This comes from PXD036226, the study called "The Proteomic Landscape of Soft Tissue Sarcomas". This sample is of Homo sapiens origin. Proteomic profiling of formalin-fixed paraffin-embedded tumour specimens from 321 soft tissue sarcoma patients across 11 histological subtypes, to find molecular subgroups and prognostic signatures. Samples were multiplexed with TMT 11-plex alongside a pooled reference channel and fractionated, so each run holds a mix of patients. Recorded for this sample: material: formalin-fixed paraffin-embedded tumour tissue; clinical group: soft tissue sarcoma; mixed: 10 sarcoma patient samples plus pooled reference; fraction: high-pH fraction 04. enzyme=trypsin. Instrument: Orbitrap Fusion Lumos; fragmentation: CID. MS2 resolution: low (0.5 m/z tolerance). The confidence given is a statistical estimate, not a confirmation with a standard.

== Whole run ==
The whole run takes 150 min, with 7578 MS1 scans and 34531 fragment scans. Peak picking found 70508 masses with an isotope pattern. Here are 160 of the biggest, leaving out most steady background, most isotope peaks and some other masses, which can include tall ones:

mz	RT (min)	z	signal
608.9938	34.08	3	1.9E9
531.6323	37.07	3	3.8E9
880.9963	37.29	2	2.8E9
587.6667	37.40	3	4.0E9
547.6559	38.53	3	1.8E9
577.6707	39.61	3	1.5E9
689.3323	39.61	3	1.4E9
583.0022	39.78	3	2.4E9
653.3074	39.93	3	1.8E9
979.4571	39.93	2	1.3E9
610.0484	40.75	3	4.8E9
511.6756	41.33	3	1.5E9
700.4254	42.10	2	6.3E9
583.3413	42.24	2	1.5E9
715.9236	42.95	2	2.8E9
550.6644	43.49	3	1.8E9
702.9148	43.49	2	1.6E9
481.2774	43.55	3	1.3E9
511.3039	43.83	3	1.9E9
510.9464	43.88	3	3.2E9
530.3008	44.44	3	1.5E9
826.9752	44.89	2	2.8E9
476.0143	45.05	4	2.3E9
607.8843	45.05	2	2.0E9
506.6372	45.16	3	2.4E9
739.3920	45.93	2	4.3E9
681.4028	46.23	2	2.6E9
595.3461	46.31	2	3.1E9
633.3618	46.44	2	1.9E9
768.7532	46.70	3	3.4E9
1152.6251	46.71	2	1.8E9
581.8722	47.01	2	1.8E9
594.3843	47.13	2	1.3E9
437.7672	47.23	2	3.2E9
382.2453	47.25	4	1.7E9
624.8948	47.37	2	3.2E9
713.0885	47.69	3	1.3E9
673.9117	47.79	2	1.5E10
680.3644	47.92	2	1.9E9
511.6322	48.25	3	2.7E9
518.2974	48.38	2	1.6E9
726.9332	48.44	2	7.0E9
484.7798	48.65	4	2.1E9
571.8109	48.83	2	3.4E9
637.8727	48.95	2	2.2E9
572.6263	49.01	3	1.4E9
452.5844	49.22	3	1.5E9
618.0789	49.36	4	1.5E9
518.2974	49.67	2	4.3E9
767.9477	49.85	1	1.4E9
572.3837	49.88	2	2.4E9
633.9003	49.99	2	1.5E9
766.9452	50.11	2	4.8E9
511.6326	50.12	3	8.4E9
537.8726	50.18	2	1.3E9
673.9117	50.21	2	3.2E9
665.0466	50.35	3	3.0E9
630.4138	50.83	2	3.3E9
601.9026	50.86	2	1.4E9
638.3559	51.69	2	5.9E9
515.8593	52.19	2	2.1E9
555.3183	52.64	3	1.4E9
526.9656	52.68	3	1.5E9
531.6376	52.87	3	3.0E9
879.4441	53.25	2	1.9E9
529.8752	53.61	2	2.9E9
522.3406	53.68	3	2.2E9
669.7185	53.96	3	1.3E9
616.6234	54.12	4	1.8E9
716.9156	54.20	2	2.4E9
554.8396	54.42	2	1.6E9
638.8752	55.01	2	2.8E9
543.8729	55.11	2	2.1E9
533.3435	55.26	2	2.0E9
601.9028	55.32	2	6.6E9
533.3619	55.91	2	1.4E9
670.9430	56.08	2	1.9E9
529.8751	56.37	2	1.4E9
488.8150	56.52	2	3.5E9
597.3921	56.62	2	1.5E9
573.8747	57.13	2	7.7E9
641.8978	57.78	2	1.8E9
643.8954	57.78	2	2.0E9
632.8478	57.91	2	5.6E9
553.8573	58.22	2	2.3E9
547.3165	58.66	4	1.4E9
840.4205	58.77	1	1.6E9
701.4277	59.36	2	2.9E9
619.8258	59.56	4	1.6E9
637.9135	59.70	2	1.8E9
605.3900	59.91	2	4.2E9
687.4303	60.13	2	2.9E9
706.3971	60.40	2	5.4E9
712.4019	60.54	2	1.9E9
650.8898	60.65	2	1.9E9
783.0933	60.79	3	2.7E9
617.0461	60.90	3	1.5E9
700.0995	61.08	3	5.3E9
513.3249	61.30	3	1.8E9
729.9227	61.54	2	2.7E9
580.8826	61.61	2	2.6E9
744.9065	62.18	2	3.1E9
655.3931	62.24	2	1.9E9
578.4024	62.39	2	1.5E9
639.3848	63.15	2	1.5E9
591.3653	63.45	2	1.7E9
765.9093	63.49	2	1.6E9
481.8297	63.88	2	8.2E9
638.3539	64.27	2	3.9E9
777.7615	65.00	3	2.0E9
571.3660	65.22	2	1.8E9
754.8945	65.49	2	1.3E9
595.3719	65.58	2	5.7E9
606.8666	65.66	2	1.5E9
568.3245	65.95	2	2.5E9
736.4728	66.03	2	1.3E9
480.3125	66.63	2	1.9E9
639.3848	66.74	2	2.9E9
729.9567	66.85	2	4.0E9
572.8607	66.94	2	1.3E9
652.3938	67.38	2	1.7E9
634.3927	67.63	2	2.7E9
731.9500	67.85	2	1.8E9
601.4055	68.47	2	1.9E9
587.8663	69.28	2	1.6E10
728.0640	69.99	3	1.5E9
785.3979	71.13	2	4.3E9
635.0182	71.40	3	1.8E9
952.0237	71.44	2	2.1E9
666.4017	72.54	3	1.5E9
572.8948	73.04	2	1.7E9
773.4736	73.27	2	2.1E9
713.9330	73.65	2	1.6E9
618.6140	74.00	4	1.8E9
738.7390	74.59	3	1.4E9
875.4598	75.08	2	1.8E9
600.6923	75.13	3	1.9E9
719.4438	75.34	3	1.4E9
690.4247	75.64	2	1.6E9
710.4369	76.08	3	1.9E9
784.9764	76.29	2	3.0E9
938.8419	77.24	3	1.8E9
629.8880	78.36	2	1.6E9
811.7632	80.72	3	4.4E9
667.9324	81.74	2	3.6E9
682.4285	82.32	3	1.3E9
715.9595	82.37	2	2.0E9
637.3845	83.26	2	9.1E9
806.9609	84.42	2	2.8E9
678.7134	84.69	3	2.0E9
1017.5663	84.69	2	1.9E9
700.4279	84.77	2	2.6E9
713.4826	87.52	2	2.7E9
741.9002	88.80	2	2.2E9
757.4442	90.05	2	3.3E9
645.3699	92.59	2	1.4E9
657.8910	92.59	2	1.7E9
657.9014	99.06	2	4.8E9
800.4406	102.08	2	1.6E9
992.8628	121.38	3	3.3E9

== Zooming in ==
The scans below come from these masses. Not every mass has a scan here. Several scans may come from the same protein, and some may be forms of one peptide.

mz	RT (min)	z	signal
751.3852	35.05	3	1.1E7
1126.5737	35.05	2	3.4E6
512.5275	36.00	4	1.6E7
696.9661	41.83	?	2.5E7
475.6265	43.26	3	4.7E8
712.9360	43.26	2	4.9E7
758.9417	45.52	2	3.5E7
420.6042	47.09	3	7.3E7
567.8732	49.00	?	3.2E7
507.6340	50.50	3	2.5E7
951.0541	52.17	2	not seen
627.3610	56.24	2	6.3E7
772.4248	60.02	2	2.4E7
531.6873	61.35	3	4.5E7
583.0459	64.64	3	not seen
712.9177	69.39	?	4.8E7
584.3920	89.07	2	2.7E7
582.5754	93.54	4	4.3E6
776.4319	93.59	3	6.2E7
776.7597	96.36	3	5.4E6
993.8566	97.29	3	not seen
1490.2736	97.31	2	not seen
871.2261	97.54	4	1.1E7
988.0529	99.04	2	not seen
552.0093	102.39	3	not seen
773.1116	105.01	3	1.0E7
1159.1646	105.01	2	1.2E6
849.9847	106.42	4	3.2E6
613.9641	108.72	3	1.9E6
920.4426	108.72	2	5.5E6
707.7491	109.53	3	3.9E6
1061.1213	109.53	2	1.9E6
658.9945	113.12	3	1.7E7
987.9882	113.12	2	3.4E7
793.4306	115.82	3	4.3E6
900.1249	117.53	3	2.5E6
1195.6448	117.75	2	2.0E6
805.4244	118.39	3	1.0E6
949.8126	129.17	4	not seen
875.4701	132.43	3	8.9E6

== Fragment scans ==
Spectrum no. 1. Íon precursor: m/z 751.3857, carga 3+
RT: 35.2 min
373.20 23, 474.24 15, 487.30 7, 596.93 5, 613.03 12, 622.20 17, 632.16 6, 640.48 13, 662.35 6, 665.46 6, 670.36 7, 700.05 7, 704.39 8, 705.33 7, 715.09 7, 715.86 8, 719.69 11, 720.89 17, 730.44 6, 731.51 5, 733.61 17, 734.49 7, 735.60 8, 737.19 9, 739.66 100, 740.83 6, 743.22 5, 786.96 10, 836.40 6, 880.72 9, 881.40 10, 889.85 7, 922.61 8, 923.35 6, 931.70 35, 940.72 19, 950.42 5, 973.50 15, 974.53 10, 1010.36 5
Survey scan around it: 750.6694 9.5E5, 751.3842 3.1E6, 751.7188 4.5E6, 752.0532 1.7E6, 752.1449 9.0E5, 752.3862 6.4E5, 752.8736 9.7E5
Call: [+229.1629]-SNVSSPATPTASSSSSTTPTR
P(correct): 90%
Labelled peaks: 373.20 = y3 | 474.24 = y4 | 613.03 = b11-18^2 | 622.20 = b11^2 | 640.48 = y13^2 | 662.35 = y6 | 665.46 = b12^2 | 704.39 = b5 | 786.96 = b15-18^2 | 836.40 = y8 | 889.85 = b17^2 | 923.35 = y9 | 931.70 = b18-18^2 | 940.72 = b18^2 | 973.50 = b8 | 974.53 = b8+i | 1010.36 = y10

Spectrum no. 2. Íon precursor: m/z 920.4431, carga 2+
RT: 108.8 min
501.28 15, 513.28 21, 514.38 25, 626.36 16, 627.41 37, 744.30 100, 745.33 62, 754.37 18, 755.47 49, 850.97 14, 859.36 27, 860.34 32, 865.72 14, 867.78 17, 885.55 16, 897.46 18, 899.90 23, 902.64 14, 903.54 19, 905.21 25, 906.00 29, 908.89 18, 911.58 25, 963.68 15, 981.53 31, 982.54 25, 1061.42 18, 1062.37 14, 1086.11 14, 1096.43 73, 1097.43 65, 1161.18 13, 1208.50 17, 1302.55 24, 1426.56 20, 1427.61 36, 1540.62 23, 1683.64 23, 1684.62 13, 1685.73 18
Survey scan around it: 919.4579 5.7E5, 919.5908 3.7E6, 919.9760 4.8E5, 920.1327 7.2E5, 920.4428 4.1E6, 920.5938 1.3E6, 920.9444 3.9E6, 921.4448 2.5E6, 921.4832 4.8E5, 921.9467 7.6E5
Call: [+229.1629]-ALSMFSDDFGSFMR
P(correct): 90%
Labelled peaks: 501.28 = b3 | 744.30 = y6 | 745.33 = y6+i | 859.36 = y7 | 911.58 = parent-18^2 | 981.53 = b7 | 982.54 = b7+i | 1061.42 = y9 | 1062.37 = y9+i | 1096.43 = b8 | 1208.50 = y10 | 1426.56 = y12

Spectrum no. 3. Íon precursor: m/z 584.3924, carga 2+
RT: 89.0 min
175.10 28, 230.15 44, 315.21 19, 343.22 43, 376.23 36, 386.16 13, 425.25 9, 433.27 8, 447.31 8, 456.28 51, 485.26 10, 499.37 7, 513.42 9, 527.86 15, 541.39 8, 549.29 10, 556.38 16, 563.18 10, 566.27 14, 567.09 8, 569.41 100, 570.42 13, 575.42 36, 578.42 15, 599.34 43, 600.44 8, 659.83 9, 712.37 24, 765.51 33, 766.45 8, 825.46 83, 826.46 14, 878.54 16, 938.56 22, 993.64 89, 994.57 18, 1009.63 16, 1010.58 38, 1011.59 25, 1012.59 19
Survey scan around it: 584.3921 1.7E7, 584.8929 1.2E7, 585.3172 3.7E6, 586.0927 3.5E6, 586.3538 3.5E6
Call: [+229.1629]-ILIPVLDR
P(correct): 99%
Labelled peaks: 175.10 = y1 | 315.21 = a1 | 343.22 = b1 | 386.16 = y3-17 | 456.28 = b2 | 485.26 = y4-17 | 541.39 = a3 | 569.41 = b3 | 570.42 = b3+i | 575.42 = parent-18^2 | 599.34 = y5 | 600.44 = y5+i | 712.37 = y6 | 765.51 = b5 | 766.45 = b5+i | 825.46 = y7 | 826.46 = y7+i | 878.54 = b6 | 993.64 = b7 | 994.57 = b7+i

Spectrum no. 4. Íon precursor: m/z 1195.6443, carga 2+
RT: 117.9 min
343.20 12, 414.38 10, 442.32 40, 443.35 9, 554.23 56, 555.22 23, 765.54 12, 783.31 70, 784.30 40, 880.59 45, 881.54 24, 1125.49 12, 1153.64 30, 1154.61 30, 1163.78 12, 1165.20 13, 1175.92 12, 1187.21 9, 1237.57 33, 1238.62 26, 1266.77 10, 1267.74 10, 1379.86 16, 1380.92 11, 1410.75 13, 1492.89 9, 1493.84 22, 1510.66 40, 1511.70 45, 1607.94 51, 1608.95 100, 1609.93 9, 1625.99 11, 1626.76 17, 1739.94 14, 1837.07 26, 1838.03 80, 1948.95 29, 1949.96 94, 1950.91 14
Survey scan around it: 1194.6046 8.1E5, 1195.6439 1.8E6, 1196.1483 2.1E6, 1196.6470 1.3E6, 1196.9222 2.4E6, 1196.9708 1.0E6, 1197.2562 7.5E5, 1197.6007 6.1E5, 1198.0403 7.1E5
Call: [+229.1629]-LVPLLDTGDIIIDGGN[+0.9840]SEYR
P(correct): 98%
Labelled peaks: 343.20 = b1 | 414.38 = a2 | 442.32 = b2 | 443.35 = b2+i | 554.23 = y4 | 555.22 = y4+i | 765.54 = b5 | 783.31 = y7 | 784.30 = y7+i | 880.59 = b6 | 881.54 = b6+i | 1153.64 = b9 | 1237.57 = y11 | 1238.62 = y11+i | 1266.77 = b10 | 1267.74 = b10+i | 1379.86 = b11 | 1380.92 = b11+i | 1492.89 = b12 | 1510.66 = y14 | 1511.70 = y14+i | 1607.94 = b13 | 1837.07 = b16 | 1948.95 = y18

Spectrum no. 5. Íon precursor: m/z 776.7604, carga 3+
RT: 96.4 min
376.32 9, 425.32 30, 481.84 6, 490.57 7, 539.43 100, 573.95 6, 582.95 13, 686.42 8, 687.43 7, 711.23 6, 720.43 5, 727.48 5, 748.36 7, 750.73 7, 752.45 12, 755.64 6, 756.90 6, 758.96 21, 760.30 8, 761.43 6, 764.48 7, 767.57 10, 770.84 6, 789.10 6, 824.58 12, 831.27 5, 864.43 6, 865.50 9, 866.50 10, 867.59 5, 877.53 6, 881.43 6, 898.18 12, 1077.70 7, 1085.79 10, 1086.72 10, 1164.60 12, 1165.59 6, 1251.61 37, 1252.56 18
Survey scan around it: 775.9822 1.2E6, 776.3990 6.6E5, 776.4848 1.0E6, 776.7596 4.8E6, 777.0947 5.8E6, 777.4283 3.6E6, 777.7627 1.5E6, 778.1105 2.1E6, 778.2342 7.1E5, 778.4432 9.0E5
Call: [+229.1629]-K[+229.1629]FDLN[+0.9840]SPWEAFPVYR
P(correct): 98%
Labelled peaks: 425.32 = b3^2 | 481.84 = b4^2 | 539.43 = b5^2 | 582.95 = y9^2 or b6^2 | 752.45 = y6 | 770.84 = parent-18^3 | 824.58 = b10^2 | 864.43 = y7-17 | 881.43 = y7 | 898.18 = b11^2 | 1077.70 = b5 | 1164.60 = y9 or b6 | 1251.61 = y10 | 1252.56 = y10+i

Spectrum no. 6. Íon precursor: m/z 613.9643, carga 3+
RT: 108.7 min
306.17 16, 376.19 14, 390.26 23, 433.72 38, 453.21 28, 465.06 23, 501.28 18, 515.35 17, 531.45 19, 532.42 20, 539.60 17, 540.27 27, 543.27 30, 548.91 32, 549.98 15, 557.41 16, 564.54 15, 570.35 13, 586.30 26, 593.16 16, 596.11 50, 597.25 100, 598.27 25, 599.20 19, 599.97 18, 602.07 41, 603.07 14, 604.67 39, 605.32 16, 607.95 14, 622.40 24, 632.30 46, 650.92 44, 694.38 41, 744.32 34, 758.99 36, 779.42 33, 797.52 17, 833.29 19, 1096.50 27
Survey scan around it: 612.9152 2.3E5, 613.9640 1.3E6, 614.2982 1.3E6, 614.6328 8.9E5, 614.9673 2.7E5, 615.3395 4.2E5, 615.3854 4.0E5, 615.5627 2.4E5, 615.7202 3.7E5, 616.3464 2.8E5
The same neutral mass as scan 2, at another charge and at about the same time. The peaks in common include that scan's b3, b8 and y6.
Call: [+229.1629]-ALSMFSDDFGSFMR
P(correct): 99%
Labelled peaks: 306.17 = y2 | 433.72 = b6^2 | 453.21 = y3 | 501.28 = b3 | 531.45 = y9^2 | 540.27 = y4 | 548.91 = b8^2 | 597.25 = y5 | 598.27 = y5+i | 604.67 = y10^2 | 607.95 = parent-18^3 | 622.40 = b9^2 | 632.30 = b4 | 650.92 = b10^2 | 694.38 = b11^2 | 744.32 = y6 | 758.99 = b12-18^2 | 779.42 = b5 | 833.29 = b13^2 | 1096.50 = b8

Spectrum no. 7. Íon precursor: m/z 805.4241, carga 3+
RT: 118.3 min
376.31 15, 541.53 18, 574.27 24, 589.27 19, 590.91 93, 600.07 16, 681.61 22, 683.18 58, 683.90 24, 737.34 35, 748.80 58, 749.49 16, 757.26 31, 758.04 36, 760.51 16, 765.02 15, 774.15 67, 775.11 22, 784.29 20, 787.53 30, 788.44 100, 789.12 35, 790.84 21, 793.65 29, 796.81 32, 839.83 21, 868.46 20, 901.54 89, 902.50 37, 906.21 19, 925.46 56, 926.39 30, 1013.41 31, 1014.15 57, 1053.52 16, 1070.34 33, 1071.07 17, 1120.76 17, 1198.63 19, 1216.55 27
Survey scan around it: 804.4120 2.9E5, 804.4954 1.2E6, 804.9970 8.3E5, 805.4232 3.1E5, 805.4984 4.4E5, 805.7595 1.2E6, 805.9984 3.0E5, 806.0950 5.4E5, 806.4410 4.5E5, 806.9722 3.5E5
Call: [+229.1629]-SN[+0.9840]GWILPTVYQGMYNAITR
P(correct): 85%
Labelled peaks: 574.27 = y5 | 590.91 = b9-18^2 | 600.07 = b9^2 or y10-18^2 | 681.61 = b10^2 | 737.34 = y6 | 757.26 = y13^2 | 765.02 = b12-18^2 | 774.15 = b12^2 | 788.44 = b5 | 839.83 = b13^2 | 868.46 = y7 | 901.54 = b6 | 902.50 = b6+i | 925.46 = y8 | 926.39 = y8+i | 1013.41 = b16^2 | 1053.52 = y9 | 1070.34 = b17^2 | 1120.76 = b18^2 | 1198.63 = b9 | 1216.55 = y10

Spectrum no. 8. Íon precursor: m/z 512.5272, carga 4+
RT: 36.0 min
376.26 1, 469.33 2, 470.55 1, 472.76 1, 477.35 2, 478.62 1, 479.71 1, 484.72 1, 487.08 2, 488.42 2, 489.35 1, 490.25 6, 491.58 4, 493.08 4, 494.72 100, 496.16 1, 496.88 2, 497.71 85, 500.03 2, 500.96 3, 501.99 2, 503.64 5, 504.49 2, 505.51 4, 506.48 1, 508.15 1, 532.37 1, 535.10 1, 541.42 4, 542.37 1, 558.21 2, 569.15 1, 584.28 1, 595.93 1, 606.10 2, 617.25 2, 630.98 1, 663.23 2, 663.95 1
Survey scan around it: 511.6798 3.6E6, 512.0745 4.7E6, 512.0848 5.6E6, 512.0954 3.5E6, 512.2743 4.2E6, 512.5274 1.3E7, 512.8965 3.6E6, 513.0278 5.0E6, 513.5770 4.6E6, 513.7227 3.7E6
Call: [+229.1629]-SSFLDFQRNSMEK[+229.1629]
P(correct): 90%
Labelled peaks: 497.71 = y6^2 | 505.51 = y2 | 506.48 = y2+i

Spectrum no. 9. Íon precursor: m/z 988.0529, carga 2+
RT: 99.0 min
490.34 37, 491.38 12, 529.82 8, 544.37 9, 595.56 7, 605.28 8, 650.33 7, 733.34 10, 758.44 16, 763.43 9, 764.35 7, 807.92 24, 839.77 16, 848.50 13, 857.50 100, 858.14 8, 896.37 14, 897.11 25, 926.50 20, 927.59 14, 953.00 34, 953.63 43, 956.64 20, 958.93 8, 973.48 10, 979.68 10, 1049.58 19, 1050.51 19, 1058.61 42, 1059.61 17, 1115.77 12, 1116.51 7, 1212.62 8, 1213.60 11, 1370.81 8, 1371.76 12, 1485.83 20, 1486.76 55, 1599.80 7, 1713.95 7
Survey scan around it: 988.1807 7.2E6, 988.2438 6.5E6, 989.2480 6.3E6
Call: [+229.1629]-FIC[+57.0215]IYPAYLNN[+0.9840]K[+229.1629]
P(correct): 75%
Runners-up: [+229.1629]-FIC[+57.0215]IYPAYLN[+0.9840]NK[+229.1629] (prob. 25%)
Labelled peaks, assuming the first: 490.34 = b2 | 491.38 = y2 | 605.28 = y3 | 650.33 = b3 | 763.43 = b4 | 926.50 = b5 | 927.59 = b5+i | 1049.58 = y7 | 1212.62 = y8 | 1370.81 = b9 | 1485.83 = y10 | 1599.80 = b11

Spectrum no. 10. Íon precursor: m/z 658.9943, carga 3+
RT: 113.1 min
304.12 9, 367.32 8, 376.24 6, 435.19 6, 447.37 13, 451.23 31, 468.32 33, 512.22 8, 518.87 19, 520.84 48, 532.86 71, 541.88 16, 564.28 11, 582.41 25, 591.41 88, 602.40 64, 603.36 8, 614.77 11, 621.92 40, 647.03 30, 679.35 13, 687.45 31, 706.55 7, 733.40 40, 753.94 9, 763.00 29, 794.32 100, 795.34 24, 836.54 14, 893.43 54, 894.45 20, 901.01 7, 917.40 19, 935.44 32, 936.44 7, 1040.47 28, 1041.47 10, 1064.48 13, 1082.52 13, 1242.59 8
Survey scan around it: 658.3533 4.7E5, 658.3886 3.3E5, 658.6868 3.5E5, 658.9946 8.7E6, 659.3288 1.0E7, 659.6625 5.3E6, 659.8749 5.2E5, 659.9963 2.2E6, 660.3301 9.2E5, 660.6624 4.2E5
Call: [+229.1629]-FDIEMSMRGDIFER
P(correct): 90%
Labelled peaks: 304.12 = y2 | 451.23 = y3 | 512.22 = y8^2 | 564.28 = y4 | 679.35 = y5 | 706.55 = b10^2 | 753.94 = b11-18^2 | 763.00 = b11^2 | 836.54 = b12^2 | 901.01 = b13^2

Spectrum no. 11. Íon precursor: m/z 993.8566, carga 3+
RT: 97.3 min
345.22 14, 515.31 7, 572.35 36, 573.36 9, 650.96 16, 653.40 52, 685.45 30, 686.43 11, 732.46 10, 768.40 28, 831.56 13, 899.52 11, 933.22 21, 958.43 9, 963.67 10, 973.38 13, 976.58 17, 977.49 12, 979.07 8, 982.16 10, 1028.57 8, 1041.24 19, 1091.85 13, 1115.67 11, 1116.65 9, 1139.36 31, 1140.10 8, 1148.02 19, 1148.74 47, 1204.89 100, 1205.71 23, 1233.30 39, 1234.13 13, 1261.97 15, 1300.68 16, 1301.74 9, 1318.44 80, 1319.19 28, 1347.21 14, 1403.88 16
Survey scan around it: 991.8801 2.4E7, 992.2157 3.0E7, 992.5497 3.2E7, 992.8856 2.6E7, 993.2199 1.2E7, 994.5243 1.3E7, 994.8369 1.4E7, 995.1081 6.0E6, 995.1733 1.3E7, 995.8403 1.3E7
Call: [+229.1629]-GHTEIDTAFVYSEGQSETILGGLGLR
P(correct): 80%
Runners-up: [+229.1629]-GHTEIDTAFLYSDGQSETILGGLGLR (prob. 20%)
Labelled peaks, assuming the first: 345.22 = y3 | 515.31 = y5 | 572.35 = y6 | 573.36 = y6+i | 650.96 = y13^2 or b10^2 | 685.45 = y7 | 686.43 = y7+i | 732.46 = b11^2 | 831.56 = b13-18^2 or y16-18^2 | 899.52 = y9 | 933.22 = b15^2 | 963.67 = y18^2 | 976.58 = b16^2 | 1028.57 = y10 | 1041.24 = b17^2 or y20-17^2 | 1091.85 = b18^2 | 1115.67 = y11 | 1116.65 = y11+i | 1148.02 = b19^2 | 1204.89 = b20^2 | 1233.30 = b21^2 | 1261.97 = b22^2 | 1300.68 = b10 or y13 | 1318.44 = b23^2

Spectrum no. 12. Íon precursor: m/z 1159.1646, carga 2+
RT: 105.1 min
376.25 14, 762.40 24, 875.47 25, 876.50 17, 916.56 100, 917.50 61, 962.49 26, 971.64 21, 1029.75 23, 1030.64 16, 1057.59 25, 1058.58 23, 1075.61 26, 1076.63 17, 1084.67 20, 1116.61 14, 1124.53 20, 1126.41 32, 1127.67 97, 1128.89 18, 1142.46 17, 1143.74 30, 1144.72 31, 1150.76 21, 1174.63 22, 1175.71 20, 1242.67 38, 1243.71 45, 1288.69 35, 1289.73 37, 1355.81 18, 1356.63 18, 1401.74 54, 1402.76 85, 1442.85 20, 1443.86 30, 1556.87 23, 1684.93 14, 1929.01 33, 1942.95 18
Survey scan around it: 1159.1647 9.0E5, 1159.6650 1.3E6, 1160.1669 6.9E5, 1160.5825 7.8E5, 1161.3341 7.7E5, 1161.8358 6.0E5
Call: [+229.1629]-C[+57.0215]PFGALSIVNLPSNLEK[+229.1629]
P(correct): 99%
Labelled peaks: 376.25 = y1 | 762.40 = b5 | 875.47 = b6 | 876.50 = b6+i | 916.56 = y6 | 917.50 = y6+i | 962.49 = b7 | 1029.75 = y7 | 1030.64 = y7+i | 1057.59 = b8-18 | 1075.61 = b8 | 1076.63 = b8+i | 1143.74 = y8 | 1174.63 = b9 | 1175.71 = b9+i | 1242.67 = y9 | 1288.69 = b10 | 1355.81 = y10 | 1356.63 = y10+i | 1401.74 = b11 | 1442.85 = y11

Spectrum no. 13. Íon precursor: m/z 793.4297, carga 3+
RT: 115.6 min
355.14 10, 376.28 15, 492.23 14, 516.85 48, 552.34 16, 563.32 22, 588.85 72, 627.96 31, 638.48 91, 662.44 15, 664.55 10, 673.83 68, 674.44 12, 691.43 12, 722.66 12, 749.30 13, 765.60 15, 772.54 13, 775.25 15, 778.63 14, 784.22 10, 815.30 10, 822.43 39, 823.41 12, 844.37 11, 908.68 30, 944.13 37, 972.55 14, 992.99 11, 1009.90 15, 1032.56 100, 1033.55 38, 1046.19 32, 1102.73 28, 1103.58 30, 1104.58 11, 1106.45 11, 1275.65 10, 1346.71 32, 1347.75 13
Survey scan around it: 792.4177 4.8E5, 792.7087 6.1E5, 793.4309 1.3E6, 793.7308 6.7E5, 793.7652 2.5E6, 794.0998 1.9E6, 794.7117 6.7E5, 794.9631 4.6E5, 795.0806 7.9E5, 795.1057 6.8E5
Call: [+229.1629]-LGYVC[+57.0215]PQEVAPMLQQFIR
P(correct): 90%
Labelled peaks: 516.85 = y8^2 | 552.34 = y9^2 | 563.32 = y4 or b3 | 588.85 = b8^2 | 638.48 = b9^2 | 662.44 = b4 | 673.83 = b10^2 | 691.43 = y5 | 722.66 = b11^2 | 822.43 = b5 | 823.41 = b5+i | 844.37 = b13^2 | 908.68 = y15^2 or b14^2 | 972.55 = b15^2 | 1032.56 = y8 | 1033.55 = y8+i | 1046.19 = b16^2 | 1102.73 = b17^2 | 1103.58 = y9 | 1104.58 = y9+i | 1275.65 = b9 | 1346.71 = b10 | 1347.75 = b10+i

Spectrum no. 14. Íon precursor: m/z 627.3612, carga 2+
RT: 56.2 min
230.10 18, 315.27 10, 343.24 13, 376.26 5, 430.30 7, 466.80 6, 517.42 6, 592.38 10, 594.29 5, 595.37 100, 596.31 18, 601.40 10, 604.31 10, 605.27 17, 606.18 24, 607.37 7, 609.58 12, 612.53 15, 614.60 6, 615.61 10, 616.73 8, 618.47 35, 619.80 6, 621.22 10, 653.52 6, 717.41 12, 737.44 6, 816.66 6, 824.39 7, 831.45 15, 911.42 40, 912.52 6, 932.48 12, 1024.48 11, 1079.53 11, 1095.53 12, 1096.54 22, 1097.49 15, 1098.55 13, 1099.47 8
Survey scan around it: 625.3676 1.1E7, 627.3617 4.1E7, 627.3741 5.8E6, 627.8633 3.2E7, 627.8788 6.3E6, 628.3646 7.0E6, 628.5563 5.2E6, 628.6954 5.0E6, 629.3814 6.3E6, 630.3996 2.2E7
Call: [+229.1629]-ISSSLNTFR
P(correct): 99%
Labelled peaks: 315.27 = a1 | 343.24 = b1 | 430.30 = b2 | 517.42 = b3 | 604.31 = b4 | 618.47 = parent-18^2 | 717.41 = b5 | 737.44 = y6 | 824.39 = y7 | 831.45 = b6 | 911.42 = y8 | 912.52 = y8+i | 932.48 = b7 | 1079.53 = b8

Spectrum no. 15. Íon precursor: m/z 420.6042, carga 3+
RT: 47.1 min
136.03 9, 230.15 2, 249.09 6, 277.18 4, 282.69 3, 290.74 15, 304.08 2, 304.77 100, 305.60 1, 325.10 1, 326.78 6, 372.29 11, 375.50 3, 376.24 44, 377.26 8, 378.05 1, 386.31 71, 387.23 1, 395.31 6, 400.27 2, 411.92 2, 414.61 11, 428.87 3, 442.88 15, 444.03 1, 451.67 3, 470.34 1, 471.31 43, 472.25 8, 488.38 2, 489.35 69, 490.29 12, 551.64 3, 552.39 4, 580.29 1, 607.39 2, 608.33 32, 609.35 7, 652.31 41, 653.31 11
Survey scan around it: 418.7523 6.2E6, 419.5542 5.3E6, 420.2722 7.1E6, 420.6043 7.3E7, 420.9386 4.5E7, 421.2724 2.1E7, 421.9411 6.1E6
Call: [+229.1629]-GLAHYLK[+229.1629]
P(correct): 99%
Labelled peaks: 136.03 = imm Y | 304.77 = b4^2 | 326.78 = y3^2 | 372.29 = a2 | 376.24 = y1 | 386.31 = b5^2 | 395.31 = y4^2 | 400.27 = b2 | 414.61 = parent-18^3 | 442.88 = b6^2 | 471.31 = b3 | 472.25 = b3+i | 489.35 = y2 | 490.29 = y2+i | 608.33 = b4 | 609.35 = b4+i | 652.31 = y3 | 653.31 = y3+i

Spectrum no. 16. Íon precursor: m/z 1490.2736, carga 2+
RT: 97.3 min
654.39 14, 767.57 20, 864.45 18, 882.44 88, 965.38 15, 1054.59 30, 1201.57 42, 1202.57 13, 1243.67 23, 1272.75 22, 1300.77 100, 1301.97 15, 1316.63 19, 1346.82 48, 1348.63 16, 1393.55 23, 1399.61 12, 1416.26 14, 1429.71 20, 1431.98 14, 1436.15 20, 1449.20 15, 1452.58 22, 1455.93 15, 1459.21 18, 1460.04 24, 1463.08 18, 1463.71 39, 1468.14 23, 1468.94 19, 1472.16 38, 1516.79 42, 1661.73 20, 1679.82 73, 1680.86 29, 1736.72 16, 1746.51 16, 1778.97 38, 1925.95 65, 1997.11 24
Call: [+229.1629]-GHTEIDTAFVYSEGQSETILGGLGLR
P(correct): 90%
Labelled peaks: 654.39 = b4 | 864.45 = b6-18 | 882.44 = b6 | 965.38 = b7-18 | 1054.59 = b8 | 1201.57 = b9 | 1202.57 = b9+i | 1243.67 = y12 | 1272.75 = a10 | 1300.77 = y13 | 1301.97 = y13+i | 1346.82 = b24^2 | 1429.71 = y14 | 1463.71 = b11 | 1516.79 = y15 | 1661.73 = b13-18 | 1679.82 = y16 | 1680.86 = y16+i | 1736.72 = b14 | 1778.97 = y17 | 1925.95 = y18 | 1997.11 = y19

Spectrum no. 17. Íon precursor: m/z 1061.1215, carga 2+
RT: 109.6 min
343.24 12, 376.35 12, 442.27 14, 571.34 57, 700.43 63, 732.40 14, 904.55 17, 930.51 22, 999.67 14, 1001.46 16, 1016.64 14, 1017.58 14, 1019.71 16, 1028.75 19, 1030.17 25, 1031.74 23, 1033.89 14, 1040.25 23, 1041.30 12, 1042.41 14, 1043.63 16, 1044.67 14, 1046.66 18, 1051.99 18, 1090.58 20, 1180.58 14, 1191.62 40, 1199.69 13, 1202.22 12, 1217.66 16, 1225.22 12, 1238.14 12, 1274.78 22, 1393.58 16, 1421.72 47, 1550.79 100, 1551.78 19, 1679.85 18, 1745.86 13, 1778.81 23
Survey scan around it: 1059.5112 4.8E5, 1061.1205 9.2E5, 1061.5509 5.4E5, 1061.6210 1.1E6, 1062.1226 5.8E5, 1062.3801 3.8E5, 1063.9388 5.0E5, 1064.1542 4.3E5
Call: [+229.1629]-IVEPYVTWGFPNLK[+229.1629]
P(correct): 99%
Labelled peaks: 343.24 = b1 | 376.35 = y1 | 442.27 = b2 | 571.34 = b3 | 700.43 = y4 | 904.55 = y6 | 930.51 = b6 | 1051.99 = parent-18^2 | 1090.58 = y7 | 1191.62 = y8 | 1199.69 = b8-18 | 1217.66 = b8 | 1274.78 = b9 | 1421.72 = b10 | 1550.79 = y11 | 1551.78 = y11+i | 1679.85 = y12 | 1745.86 = b13 | 1778.81 = y13

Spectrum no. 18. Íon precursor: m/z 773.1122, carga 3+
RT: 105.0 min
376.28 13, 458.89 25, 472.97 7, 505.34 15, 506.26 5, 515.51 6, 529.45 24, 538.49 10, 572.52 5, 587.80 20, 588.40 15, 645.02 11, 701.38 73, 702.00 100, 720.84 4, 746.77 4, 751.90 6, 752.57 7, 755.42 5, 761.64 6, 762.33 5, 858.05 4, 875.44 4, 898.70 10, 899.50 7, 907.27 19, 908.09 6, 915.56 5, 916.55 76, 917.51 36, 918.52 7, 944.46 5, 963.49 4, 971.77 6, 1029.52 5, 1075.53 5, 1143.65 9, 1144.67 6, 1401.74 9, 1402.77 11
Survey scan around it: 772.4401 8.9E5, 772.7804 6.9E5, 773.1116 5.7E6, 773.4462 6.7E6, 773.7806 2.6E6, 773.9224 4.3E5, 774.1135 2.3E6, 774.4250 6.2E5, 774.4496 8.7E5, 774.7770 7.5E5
The same neutral mass as scan 12, in a different charge state and at about the same time. Shared peaks include scan 12's b5, b6, b8, b11, y1, y6, y7 and y8.
Call: [+229.1629]-C[+57.0215]PFGALSIVNLPSNLEK[+229.1629]
P(correct): 99%
Labelled peaks: 376.28 = y1 | 458.89 = y6^2 | 505.34 = y2 | 506.26 = y2+i | 515.51 = y7^2 | 529.45 = b8-18^2 | 538.49 = b8^2 | 572.52 = y8^2 | 587.80 = b9^2 | 645.02 = b10^2 | 701.38 = b11^2 | 762.33 = b5 | 875.44 = b6 | 907.27 = b15^2 or y15-18^2 | 916.55 = y6 | 917.51 = y6+i | 944.46 = b7-18 | 971.77 = b16^2 | 1029.52 = y7 | 1075.53 = b8 | 1143.65 = y8 | 1144.67 = y8+i | 1401.74 = b11

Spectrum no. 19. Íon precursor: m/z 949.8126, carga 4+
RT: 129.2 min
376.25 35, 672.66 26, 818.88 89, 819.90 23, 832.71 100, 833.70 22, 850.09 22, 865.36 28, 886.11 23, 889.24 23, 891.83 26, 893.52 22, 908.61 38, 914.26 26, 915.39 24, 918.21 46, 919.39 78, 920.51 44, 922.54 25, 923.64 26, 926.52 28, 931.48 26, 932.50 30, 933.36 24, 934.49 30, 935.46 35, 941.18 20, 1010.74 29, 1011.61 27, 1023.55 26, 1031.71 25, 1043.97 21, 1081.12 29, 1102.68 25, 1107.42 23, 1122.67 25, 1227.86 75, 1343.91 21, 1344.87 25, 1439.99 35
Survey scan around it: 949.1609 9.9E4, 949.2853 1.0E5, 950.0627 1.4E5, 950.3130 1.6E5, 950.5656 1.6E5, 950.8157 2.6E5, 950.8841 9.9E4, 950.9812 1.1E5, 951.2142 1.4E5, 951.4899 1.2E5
Call: [+229.1629]-GIALPANTAEGLLNVIGM[+15.9949]DK[+229.1629]PLTLPDFLAK[+229.1629]
P(correct): 60%
Labelled peaks: 376.25 = y1 | 672.66 = y10^2 | 832.71 = b15^2 | 889.24 = b16^2 | 908.61 = b17-18^2 or y12^2 | 919.39 = y6 | 920.51 = y6+i | 1010.74 = y14^2 or a9 | 1343.91 = y10

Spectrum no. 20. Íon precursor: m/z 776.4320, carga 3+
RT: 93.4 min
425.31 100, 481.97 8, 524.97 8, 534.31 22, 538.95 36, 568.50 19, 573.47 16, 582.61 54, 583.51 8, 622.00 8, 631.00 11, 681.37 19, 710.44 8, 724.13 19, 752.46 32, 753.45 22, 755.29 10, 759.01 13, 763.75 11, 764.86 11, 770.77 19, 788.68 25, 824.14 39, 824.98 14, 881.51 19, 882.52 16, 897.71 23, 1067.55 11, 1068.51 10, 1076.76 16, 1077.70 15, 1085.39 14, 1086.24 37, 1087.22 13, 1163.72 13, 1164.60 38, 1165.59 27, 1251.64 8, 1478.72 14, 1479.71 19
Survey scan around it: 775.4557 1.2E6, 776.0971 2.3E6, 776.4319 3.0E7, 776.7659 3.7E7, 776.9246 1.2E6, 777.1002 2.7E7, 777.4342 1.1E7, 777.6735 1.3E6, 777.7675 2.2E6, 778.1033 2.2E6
Compared with scan 5, this peptide measures about 0.99 Da lighter. Shared peaks include scan 5's b3^2, b4^2, b5^2, b10^2, b11^2, y6, y7 and y10.
Call: [+229.1629]-K[+229.1629]FDLNSPWEAFPVYR
P(correct): 99%
Labelled peaks: 425.31 = b3^2 | 481.97 = b4^2 | 534.31 = y4 | 538.95 = b5^2 | 582.61 = b6^2 or y9^2 | 622.00 = b7-18^2 | 631.00 = b7^2 | 681.37 = y5 | 724.13 = b8^2 | 752.46 = y6 | 770.77 = parent-18^3 | 788.68 = b9^2 | 824.14 = b10^2 | 881.51 = y7 | 897.71 = b11^2 | 1067.55 = y8 | 1076.76 = b5 | 1163.72 = b6 | 1164.60 = y9 | 1165.59 = y9+i | 1251.64 = y10 | 1478.72 = y12

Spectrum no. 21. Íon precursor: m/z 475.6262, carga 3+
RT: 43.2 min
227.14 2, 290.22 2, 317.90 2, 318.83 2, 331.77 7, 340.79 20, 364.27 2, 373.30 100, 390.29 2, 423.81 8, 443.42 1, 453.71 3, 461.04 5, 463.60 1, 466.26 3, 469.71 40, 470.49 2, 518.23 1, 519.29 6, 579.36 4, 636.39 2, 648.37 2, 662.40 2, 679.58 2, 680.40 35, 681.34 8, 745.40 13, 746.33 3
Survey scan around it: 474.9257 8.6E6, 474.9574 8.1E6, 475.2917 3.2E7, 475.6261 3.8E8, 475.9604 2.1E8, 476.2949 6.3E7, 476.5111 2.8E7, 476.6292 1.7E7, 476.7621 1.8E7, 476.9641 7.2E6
Call: [+229.1629]-VHLTPEE[+14.0157]K[+229.1629]
P(correct): 85%
Labelled peaks: 290.22 = b3^2 | 331.77 = b4-18^2 | 340.79 = b4^2 | 373.30 = y4^2 | 423.81 = y5^2 | 453.71 = b6^2 | 466.26 = b2 | 469.71 = parent-18^3 | 519.29 = y2 | 579.36 = b3 | 648.37 = y3 | 680.40 = b4 | 681.34 = b4+i | 745.40 = y4 | 746.33 = y4+i

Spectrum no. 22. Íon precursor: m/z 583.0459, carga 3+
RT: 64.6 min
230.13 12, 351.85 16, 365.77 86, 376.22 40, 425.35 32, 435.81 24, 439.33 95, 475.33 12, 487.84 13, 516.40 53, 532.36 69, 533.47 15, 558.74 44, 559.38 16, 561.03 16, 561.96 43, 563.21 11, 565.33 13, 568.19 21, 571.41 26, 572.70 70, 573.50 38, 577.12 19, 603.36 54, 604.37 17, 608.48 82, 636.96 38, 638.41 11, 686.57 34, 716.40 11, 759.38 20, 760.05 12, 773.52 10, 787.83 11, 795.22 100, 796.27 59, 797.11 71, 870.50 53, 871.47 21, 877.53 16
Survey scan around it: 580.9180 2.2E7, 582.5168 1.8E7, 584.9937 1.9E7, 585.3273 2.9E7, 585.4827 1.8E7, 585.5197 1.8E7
Call: [+229.1629]-K[+229.1629]E[+14.0157]FPGLAGVK[+229.1629]
P(correct): 90%
Labelled peaks: 365.77 = b2^2 | 376.22 = y1 | 435.81 = y7^2 | 439.33 = b3^2 | 475.33 = y2 | 487.84 = b4^2 | 516.40 = b5^2 | 532.36 = y3 | 533.47 = y3+i | 559.38 = a1 | 572.70 = b6^2 | 577.12 = parent-18^3 | 603.36 = y4 | 604.37 = y4+i | 608.48 = b7^2 | 636.96 = b8^2 | 686.57 = b9^2 | 716.40 = y5 | 773.52 = y6 | 870.50 = y7 | 871.47 = y7+i | 877.53 = b3

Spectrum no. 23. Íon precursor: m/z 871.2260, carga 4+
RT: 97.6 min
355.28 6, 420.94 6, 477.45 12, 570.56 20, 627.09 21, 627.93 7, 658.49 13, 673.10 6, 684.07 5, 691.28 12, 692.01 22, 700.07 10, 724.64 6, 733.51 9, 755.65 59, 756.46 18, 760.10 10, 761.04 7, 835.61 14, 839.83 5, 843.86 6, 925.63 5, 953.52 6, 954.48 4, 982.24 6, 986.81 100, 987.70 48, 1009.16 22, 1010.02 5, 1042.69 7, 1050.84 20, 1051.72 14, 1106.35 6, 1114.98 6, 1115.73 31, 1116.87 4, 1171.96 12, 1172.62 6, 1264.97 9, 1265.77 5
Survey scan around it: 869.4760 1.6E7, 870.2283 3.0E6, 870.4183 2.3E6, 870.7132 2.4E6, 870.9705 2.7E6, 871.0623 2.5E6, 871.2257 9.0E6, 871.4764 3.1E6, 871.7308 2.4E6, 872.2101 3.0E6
Call: [+229.1629]-NIDHMLWLEQPENIATC[+57.0215]IALRPYPK[+229.1629] as its M+1 isotope
P(correct): 75%
Runners-up: [+229.1629]-NIDHMLWLEQPEN[+0.9840]IATC[+57.0215]IALRPYPK[+229.1629] (prob. 5%)
Labelled peaks, assuming the first: 355.28 = b4^2 | 420.94 = b5^2 | 477.45 = b6^2 | 570.56 = b7^2 | 627.09 = b8^2 | 691.28 = b4-18 or b9^2 | 724.64 = y10^2 | 733.51 = y4 | 755.65 = b10^2 | 760.10 = y11^2 | 953.52 = b6 | 954.48 = b6+i | 982.24 = b14^2 | 986.81 = y15^2 | 1050.84 = y16^2 | 1114.98 = y17^2 | 1171.96 = y18^2 | 1264.97 = y19^2

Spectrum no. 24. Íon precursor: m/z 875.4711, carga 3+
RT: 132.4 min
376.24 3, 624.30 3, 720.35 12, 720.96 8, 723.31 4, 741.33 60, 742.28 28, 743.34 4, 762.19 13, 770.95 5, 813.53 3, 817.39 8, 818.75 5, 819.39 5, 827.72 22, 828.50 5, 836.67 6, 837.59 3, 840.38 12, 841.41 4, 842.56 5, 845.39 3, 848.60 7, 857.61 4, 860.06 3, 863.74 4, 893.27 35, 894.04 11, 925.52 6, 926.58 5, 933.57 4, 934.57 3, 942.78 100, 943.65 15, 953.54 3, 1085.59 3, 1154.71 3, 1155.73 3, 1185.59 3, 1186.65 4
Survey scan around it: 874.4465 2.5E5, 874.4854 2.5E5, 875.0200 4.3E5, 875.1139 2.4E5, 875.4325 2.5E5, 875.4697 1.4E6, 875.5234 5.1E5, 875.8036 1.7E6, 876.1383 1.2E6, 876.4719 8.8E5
Call: [+229.1629]-LDQ[+0.9840]ILLN[+0.9840]GNNITMLVPGGEGPEV
P(correct): 40%
Runners-up: [+229.1629]-LDQILLN[+0.9840]GN[+0.9840]NITMLVPGGEGPEV (prob. 15%); [+229.1629]-LDQILLN[+0.9840]GNN[+0.9840]ITMLVPGGEGPEV (prob. 10%); [+229.1629]-LDQ[+0.9840]ILLNGN[+0.9840]NITMLVPGGEGPEV (prob. 10%)
Labelled peaks, assuming the first: 720.35 = b11^2 | 723.31 = y8-18 | 741.33 = y8 | 742.28 = y8+i | 762.19 = b12-18^2 | 770.95 = b12^2 | 813.53 = b5 | 827.72 = b13-18^2 | 836.67 = b13^2 | 840.38 = y9 | 841.41 = y9+i | 893.27 = b14^2 | 933.57 = b15-18^2 | 942.78 = b15^2 | 953.54 = y10 | 1185.59 = y12

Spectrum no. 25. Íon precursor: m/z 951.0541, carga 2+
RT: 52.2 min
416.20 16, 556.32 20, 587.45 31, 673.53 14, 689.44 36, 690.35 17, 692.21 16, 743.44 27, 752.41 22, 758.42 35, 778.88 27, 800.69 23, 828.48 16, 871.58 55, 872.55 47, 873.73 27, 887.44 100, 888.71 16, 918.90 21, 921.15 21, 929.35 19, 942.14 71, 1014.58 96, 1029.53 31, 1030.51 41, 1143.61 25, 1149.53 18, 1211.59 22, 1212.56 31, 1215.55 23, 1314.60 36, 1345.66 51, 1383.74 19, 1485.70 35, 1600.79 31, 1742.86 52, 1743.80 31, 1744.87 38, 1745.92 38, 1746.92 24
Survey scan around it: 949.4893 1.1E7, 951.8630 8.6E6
Call: [+229.1629]-K[+229.1629]VNVDEVGGEALGR
P(correct): 99%
Labelled peaks: 416.20 = y4 | 587.45 = b1 | 743.44 = b10^2 | 758.42 = y8 | 778.88 = b11^2 | 800.69 = b3 | 871.58 = a4 | 887.44 = y9 | 942.14 = parent-18^2 | 1014.58 = b5 | 1143.61 = b6 | 1215.55 = y12 | 1314.60 = y13 | 1485.70 = b10

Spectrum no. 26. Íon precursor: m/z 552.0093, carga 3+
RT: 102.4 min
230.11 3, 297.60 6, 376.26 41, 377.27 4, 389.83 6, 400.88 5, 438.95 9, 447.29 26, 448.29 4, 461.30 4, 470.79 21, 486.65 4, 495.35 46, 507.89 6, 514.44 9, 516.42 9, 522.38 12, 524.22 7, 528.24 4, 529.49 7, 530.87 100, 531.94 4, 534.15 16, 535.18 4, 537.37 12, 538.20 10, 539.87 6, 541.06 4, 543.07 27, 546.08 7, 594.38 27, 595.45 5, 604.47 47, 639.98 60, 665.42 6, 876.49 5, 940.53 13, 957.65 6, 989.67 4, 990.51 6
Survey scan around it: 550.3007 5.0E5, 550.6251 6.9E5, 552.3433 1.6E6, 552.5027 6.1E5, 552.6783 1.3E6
Call: [+229.1629]-IQEYIIAFAK[+229.1629]
P(correct): 99%
Labelled peaks: 376.26 = y1 | 377.27 = y1+i | 389.83 = y5^2 | 438.95 = b5^2 | 447.29 = y2 | 448.29 = y2+i | 495.35 = b6^2 | 530.87 = b7^2 | 546.08 = parent-18^3 | 594.38 = y3 | 604.47 = b8^2 | 639.98 = b9^2 | 665.42 = y4 | 876.49 = b5 | 989.67 = b6

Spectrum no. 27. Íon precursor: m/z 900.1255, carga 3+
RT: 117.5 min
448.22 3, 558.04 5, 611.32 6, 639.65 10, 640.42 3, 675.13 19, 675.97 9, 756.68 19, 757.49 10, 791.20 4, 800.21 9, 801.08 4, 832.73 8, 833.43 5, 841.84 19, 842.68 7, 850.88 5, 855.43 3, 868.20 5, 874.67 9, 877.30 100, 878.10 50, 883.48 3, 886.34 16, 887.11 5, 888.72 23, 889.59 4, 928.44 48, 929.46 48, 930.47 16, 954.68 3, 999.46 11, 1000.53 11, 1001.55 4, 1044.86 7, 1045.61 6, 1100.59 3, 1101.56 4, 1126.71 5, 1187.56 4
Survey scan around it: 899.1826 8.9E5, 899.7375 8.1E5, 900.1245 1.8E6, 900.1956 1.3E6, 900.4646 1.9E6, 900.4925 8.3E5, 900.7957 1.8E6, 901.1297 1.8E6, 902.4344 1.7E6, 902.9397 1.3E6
Call: [+229.1629]-IPVEADFLYAYSTAPGYYSWR
P(correct): 90%
Labelled peaks: 448.22 = y3 | 611.32 = y4 | 639.65 = b9^2 | 675.13 = b10^2 | 756.68 = b11^2 | 800.21 = b12^2 | 877.30 = b14-18^2 | 886.34 = b14^2 | 928.44 = y7 | 999.46 = y8 | 1100.59 = y9 | 1187.56 = y10

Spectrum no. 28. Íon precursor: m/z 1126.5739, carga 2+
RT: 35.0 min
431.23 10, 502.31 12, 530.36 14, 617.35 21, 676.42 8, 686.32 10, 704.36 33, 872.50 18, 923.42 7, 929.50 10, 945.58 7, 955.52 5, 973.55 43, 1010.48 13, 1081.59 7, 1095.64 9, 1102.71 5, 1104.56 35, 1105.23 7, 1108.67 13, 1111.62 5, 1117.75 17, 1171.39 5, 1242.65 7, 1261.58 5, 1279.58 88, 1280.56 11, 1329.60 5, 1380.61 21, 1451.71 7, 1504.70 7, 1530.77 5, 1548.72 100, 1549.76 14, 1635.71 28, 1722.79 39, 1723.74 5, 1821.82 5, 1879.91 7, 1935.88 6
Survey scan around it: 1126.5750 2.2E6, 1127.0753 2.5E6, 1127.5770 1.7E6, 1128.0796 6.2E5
Same neutral mass as scan 1, at another charge and at about the same time. Shared peaks include scan 1's b5, b8, y9 and y10.
Call: [+229.1629]-SNVSSPATPTASSSSSTTPTR
P(correct): 99%
Labelled peaks: 431.23 = b2 | 502.31 = a3 | 530.36 = b3 | 617.35 = b4 | 676.42 = a5 | 686.32 = b5-18 | 704.36 = b5 | 872.50 = b7 | 923.42 = y9 | 945.58 = a8 | 955.52 = b8-18 | 973.55 = b8 | 1010.48 = y10 | 1081.59 = y11 | 1117.75 = parent-18^2 | 1242.65 = b11 | 1261.58 = y13-18 | 1279.58 = y13 | 1280.56 = y13+i | 1329.60 = b12 | 1380.61 = y14 | 1451.71 = y15 | 1530.77 = y16-18 | 1548.72 = y16 | 1549.76 = y16+i | 1635.71 = y17 | 1722.79 = y18 | 1723.74 = y18+i | 1821.82 = y19 | 1879.91 = b18 | 1935.88 = y20

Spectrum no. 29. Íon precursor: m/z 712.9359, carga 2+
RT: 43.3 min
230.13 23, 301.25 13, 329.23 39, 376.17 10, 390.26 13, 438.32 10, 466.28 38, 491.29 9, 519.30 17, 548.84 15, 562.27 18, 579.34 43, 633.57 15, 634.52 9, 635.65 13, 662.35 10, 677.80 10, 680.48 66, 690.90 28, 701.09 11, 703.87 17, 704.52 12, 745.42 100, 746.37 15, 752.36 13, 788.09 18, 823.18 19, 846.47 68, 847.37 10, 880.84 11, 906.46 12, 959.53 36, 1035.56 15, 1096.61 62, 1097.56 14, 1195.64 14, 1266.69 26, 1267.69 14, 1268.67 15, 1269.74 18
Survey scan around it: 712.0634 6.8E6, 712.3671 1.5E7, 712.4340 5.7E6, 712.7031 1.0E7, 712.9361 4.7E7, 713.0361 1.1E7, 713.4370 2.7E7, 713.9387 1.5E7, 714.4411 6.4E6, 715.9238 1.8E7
Same neutral mass as scan 21, in a different charge state and at about the same time. Recurring here: that scan's b2, b3, b4, y2 and y4.
Call: [+229.1629]-VHLTPEE[+14.0157]K[+229.1629]
P(correct): 90%
Labelled peaks: 301.25 = a1 | 329.23 = b1 | 376.17 = y1 | 438.32 = a2 | 466.28 = b2 | 519.30 = y2 | 548.84 = y7^2 | 579.34 = b3 | 662.35 = b4-18 | 680.48 = b4 | 703.87 = parent-18^2 | 745.42 = y4 | 746.37 = y4+i | 846.47 = y5 | 847.37 = y5+i | 906.46 = b6 | 959.53 = y6 | 1096.61 = y7 | 1097.56 = y7+i

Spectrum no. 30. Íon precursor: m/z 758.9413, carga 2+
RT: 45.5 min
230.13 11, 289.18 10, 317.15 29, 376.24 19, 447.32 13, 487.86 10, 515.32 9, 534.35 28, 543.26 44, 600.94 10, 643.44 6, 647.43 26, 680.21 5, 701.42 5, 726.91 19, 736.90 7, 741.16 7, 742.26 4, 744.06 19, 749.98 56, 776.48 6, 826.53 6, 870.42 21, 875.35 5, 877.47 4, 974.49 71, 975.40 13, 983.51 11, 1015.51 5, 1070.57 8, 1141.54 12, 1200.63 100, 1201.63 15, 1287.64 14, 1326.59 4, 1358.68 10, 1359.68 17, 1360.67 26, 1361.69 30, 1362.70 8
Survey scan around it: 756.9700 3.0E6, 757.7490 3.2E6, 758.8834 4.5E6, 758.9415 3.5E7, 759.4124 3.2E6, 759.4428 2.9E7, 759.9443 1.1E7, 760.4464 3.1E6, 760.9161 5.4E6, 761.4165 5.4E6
Call: [+229.1629]-SPEPTEISAK[+229.1629]
P(correct): 99%
Labelled peaks: 289.18 = a1 | 317.15 = b1 | 376.24 = y1 | 447.32 = y2 | 487.86 = y7^2 | 515.32 = a3 | 534.35 = y3 | 543.26 = b3 | 600.94 = y9^2 | 647.43 = y4 | 749.98 = parent-18^2 | 776.48 = y5 | 870.42 = b6 | 877.47 = y6 | 974.49 = y7 | 975.40 = y7+i | 983.51 = b7 | 1070.57 = b8 | 1141.54 = b9 | 1200.63 = y9 | 1201.63 = y9+i

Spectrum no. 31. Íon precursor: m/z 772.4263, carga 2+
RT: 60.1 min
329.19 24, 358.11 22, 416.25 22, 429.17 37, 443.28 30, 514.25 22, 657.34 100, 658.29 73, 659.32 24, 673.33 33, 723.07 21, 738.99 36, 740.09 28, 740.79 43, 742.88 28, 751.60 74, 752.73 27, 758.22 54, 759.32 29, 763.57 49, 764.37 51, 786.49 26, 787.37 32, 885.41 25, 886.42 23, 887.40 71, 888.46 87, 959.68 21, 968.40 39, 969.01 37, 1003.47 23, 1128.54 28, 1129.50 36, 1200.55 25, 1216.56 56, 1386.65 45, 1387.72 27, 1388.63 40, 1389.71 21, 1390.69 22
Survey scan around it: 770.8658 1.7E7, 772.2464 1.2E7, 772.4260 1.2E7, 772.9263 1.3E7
Relative to scan 25, this peptide measures about 357.26 Da lighter. The peaks in common include that scan's y4, y8 and y9. Moved by the same mass: that scan's b3 to 443.28 (b2 here), b5 to 657.34 (b4 here), b6 to 786.49 (b5 here), b10 to 1128.54 (b9 here).
Call: [+229.1629]-VNVDEVGGEALGR
P(correct): 99%
Labelled peaks: 329.19 = b1 | 416.25 = y4 | 443.28 = b2 | 514.25 = a3 | 657.34 = b4 | 659.32 = y7 | 758.22 = y8 | 759.32 = y8+i | 763.57 = parent-18^2 | 764.37 = parent-17^2 | 786.49 = b5 | 885.41 = b6 | 887.40 = y9 | 1128.54 = b9

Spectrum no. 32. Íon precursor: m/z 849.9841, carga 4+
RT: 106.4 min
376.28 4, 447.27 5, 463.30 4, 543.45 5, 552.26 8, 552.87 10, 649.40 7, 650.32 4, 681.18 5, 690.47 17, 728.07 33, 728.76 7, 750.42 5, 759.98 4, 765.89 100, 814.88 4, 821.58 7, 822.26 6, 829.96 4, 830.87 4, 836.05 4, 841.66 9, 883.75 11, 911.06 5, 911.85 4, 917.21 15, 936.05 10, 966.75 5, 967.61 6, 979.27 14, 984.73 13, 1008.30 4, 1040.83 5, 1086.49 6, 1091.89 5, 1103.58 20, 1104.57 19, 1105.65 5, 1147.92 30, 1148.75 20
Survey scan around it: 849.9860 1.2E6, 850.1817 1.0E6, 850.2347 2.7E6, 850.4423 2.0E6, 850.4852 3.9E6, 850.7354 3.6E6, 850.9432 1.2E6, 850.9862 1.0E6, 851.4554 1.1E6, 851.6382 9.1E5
Call: unassigned

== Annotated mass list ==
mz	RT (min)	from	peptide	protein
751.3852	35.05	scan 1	[+229.1629]-SNVSSPATPTASSSSSTTPTR	TP53BP1
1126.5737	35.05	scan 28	[+229.1629]-SNVSSPATPTASSSSSTTPTR	TP53BP1
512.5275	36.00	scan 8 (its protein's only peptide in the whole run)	[+229.1629]-SSFLDFQRNSMEK[+229.1629]	LCA5 (rests on one peptide)
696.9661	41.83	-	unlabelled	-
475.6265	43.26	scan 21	[+229.1629]-VHLTPEE[+14.0157]K[+229.1629]	HBB (or a close relative)
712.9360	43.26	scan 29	[+229.1629]-VHLTPEE[+14.0157]K[+229.1629]	HBB (or a close relative)
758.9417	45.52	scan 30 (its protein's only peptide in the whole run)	[+229.1629]-SPEPTEISAK[+229.1629]	FILIP1L (rests on one peptide)
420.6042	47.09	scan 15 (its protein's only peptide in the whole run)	[+229.1629]-GLAHYLK[+229.1629]	TCEAL4 (rests on one peptide)
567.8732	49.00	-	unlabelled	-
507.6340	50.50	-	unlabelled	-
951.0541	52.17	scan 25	[+229.1629]-K[+229.1629]VNVDEVGGEALGR	HBB (or a close relative)
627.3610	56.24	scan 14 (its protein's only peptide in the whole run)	[+229.1629]-ISSSLNTFR	TBCB (rests on one peptide)
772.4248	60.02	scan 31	[+229.1629]-VNVDEVGGEALGR	HBB (or a close relative)
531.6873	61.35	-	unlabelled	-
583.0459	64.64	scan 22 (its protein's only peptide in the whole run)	[+229.1629]-K[+229.1629]E[+14.0157]FPGLAGVK[+229.1629]	TXNDC5 (rests on one peptide)
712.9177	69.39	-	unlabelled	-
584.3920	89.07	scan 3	[+229.1629]-ILIPVLDR	STOML2
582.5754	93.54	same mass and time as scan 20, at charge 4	[+229.1629]-K[+229.1629]FDLNSPWEAFPVYR	NDUFS3
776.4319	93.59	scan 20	[+229.1629]-K[+229.1629]FDLNSPWEAFPVYR	NDUFS3
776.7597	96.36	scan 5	[+229.1629]-K[+229.1629]FDLN[+0.9840]SPWEAFPVYR	NDUFS3
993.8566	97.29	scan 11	[+229.1629]-GHTEIDTAFVYSEGQSETILGGLGLR (uncertain)	AKR7A3, if the peptide is right
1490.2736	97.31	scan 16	[+229.1629]-GHTEIDTAFVYSEGQSETILGGLGLR	AKR7A3
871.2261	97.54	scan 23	[+229.1629]-NIDHMLWLEQPENIATC[+57.0215]IALRPYPK[+229.1629] as its M+1 isotope (uncertain)	PTRHD1
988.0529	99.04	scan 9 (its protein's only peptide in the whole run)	[+229.1629]-FIC[+57.0215]IYPAYLNN[+0.9840]K[+229.1629] (site uncertain)	SRP19 (rests on one peptide)
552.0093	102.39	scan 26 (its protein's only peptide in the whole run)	[+229.1629]-IQEYIIAFAK[+229.1629]	FMO3 (rests on one peptide)
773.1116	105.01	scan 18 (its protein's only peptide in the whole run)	[+229.1629]-C[+57.0215]PFGALSIVNLPSNLEK[+229.1629]	ABCE1 (rests on one peptide)
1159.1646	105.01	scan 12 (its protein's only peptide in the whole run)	[+229.1629]-C[+57.0215]PFGALSIVNLPSNLEK[+229.1629]	ABCE1 (rests on one peptide)
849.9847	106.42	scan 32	unlabelled	-
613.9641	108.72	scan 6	[+229.1629]-ALSMFSDDFGSFMR	HSPB7
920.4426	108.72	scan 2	[+229.1629]-ALSMFSDDFGSFMR	HSPB7
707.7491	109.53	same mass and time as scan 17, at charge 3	[+229.1629]-IVEPYVTWGFPNLK[+229.1629]	RPL7L1
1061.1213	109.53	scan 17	[+229.1629]-IVEPYVTWGFPNLK[+229.1629]	RPL7L1
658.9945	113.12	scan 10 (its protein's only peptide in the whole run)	[+229.1629]-FDIEMSMRGDIFER	NLN (rests on one peptide)
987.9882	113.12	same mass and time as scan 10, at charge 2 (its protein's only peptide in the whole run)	[+229.1629]-FDIEMSMRGDIFER	NLN (rests on one peptide)
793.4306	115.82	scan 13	[+229.1629]-LGYVC[+57.0215]PQEVAPMLQQFIR	TNPO1 (or a close relative)
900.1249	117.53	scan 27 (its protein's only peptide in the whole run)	[+229.1629]-IPVEADFLYAYSTAPGYYSWR	CASP3 (rests on one peptide)
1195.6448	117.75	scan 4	[+229.1629]-LVPLLDTGDIIIDGGN[+0.9840]SEYR	PGD
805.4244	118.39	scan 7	[+229.1629]-SN[+0.9840]GWILPTVYQGMYNAITR	AKR7A3
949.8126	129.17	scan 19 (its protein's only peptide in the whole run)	[+229.1629]-GIALPANTAEGLLNVIGM[+15.9949]DK[+229.1629]PLTLPDFLAK[+229.1629] (uncertain)	ADA, if the peptide is right (rests on one peptide)
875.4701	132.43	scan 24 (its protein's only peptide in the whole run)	[+229.1629]-LDQ[+0.9840]ILLN[+0.9840]GNNITMLVPGGEGPEV (only a guess)	LSM5, if the peptide is right (rests on one peptide)

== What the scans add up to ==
- Scans 7 and 16: 2 peptides of Aldo-keto reductase family 7 member A3 (AKR7A3, O95154). These scans cover residues 39-64 and 159-177 of its 331 residues. Scan 11 may belong here too.
- Scans 21, 25, 29 and 31: 3 peptides of Hemoglobin subunit beta (HBB, P68871). These scans cover residues 2-9 and 18-31 of its 147 residues. 1 of the peptides could also come from a close relative.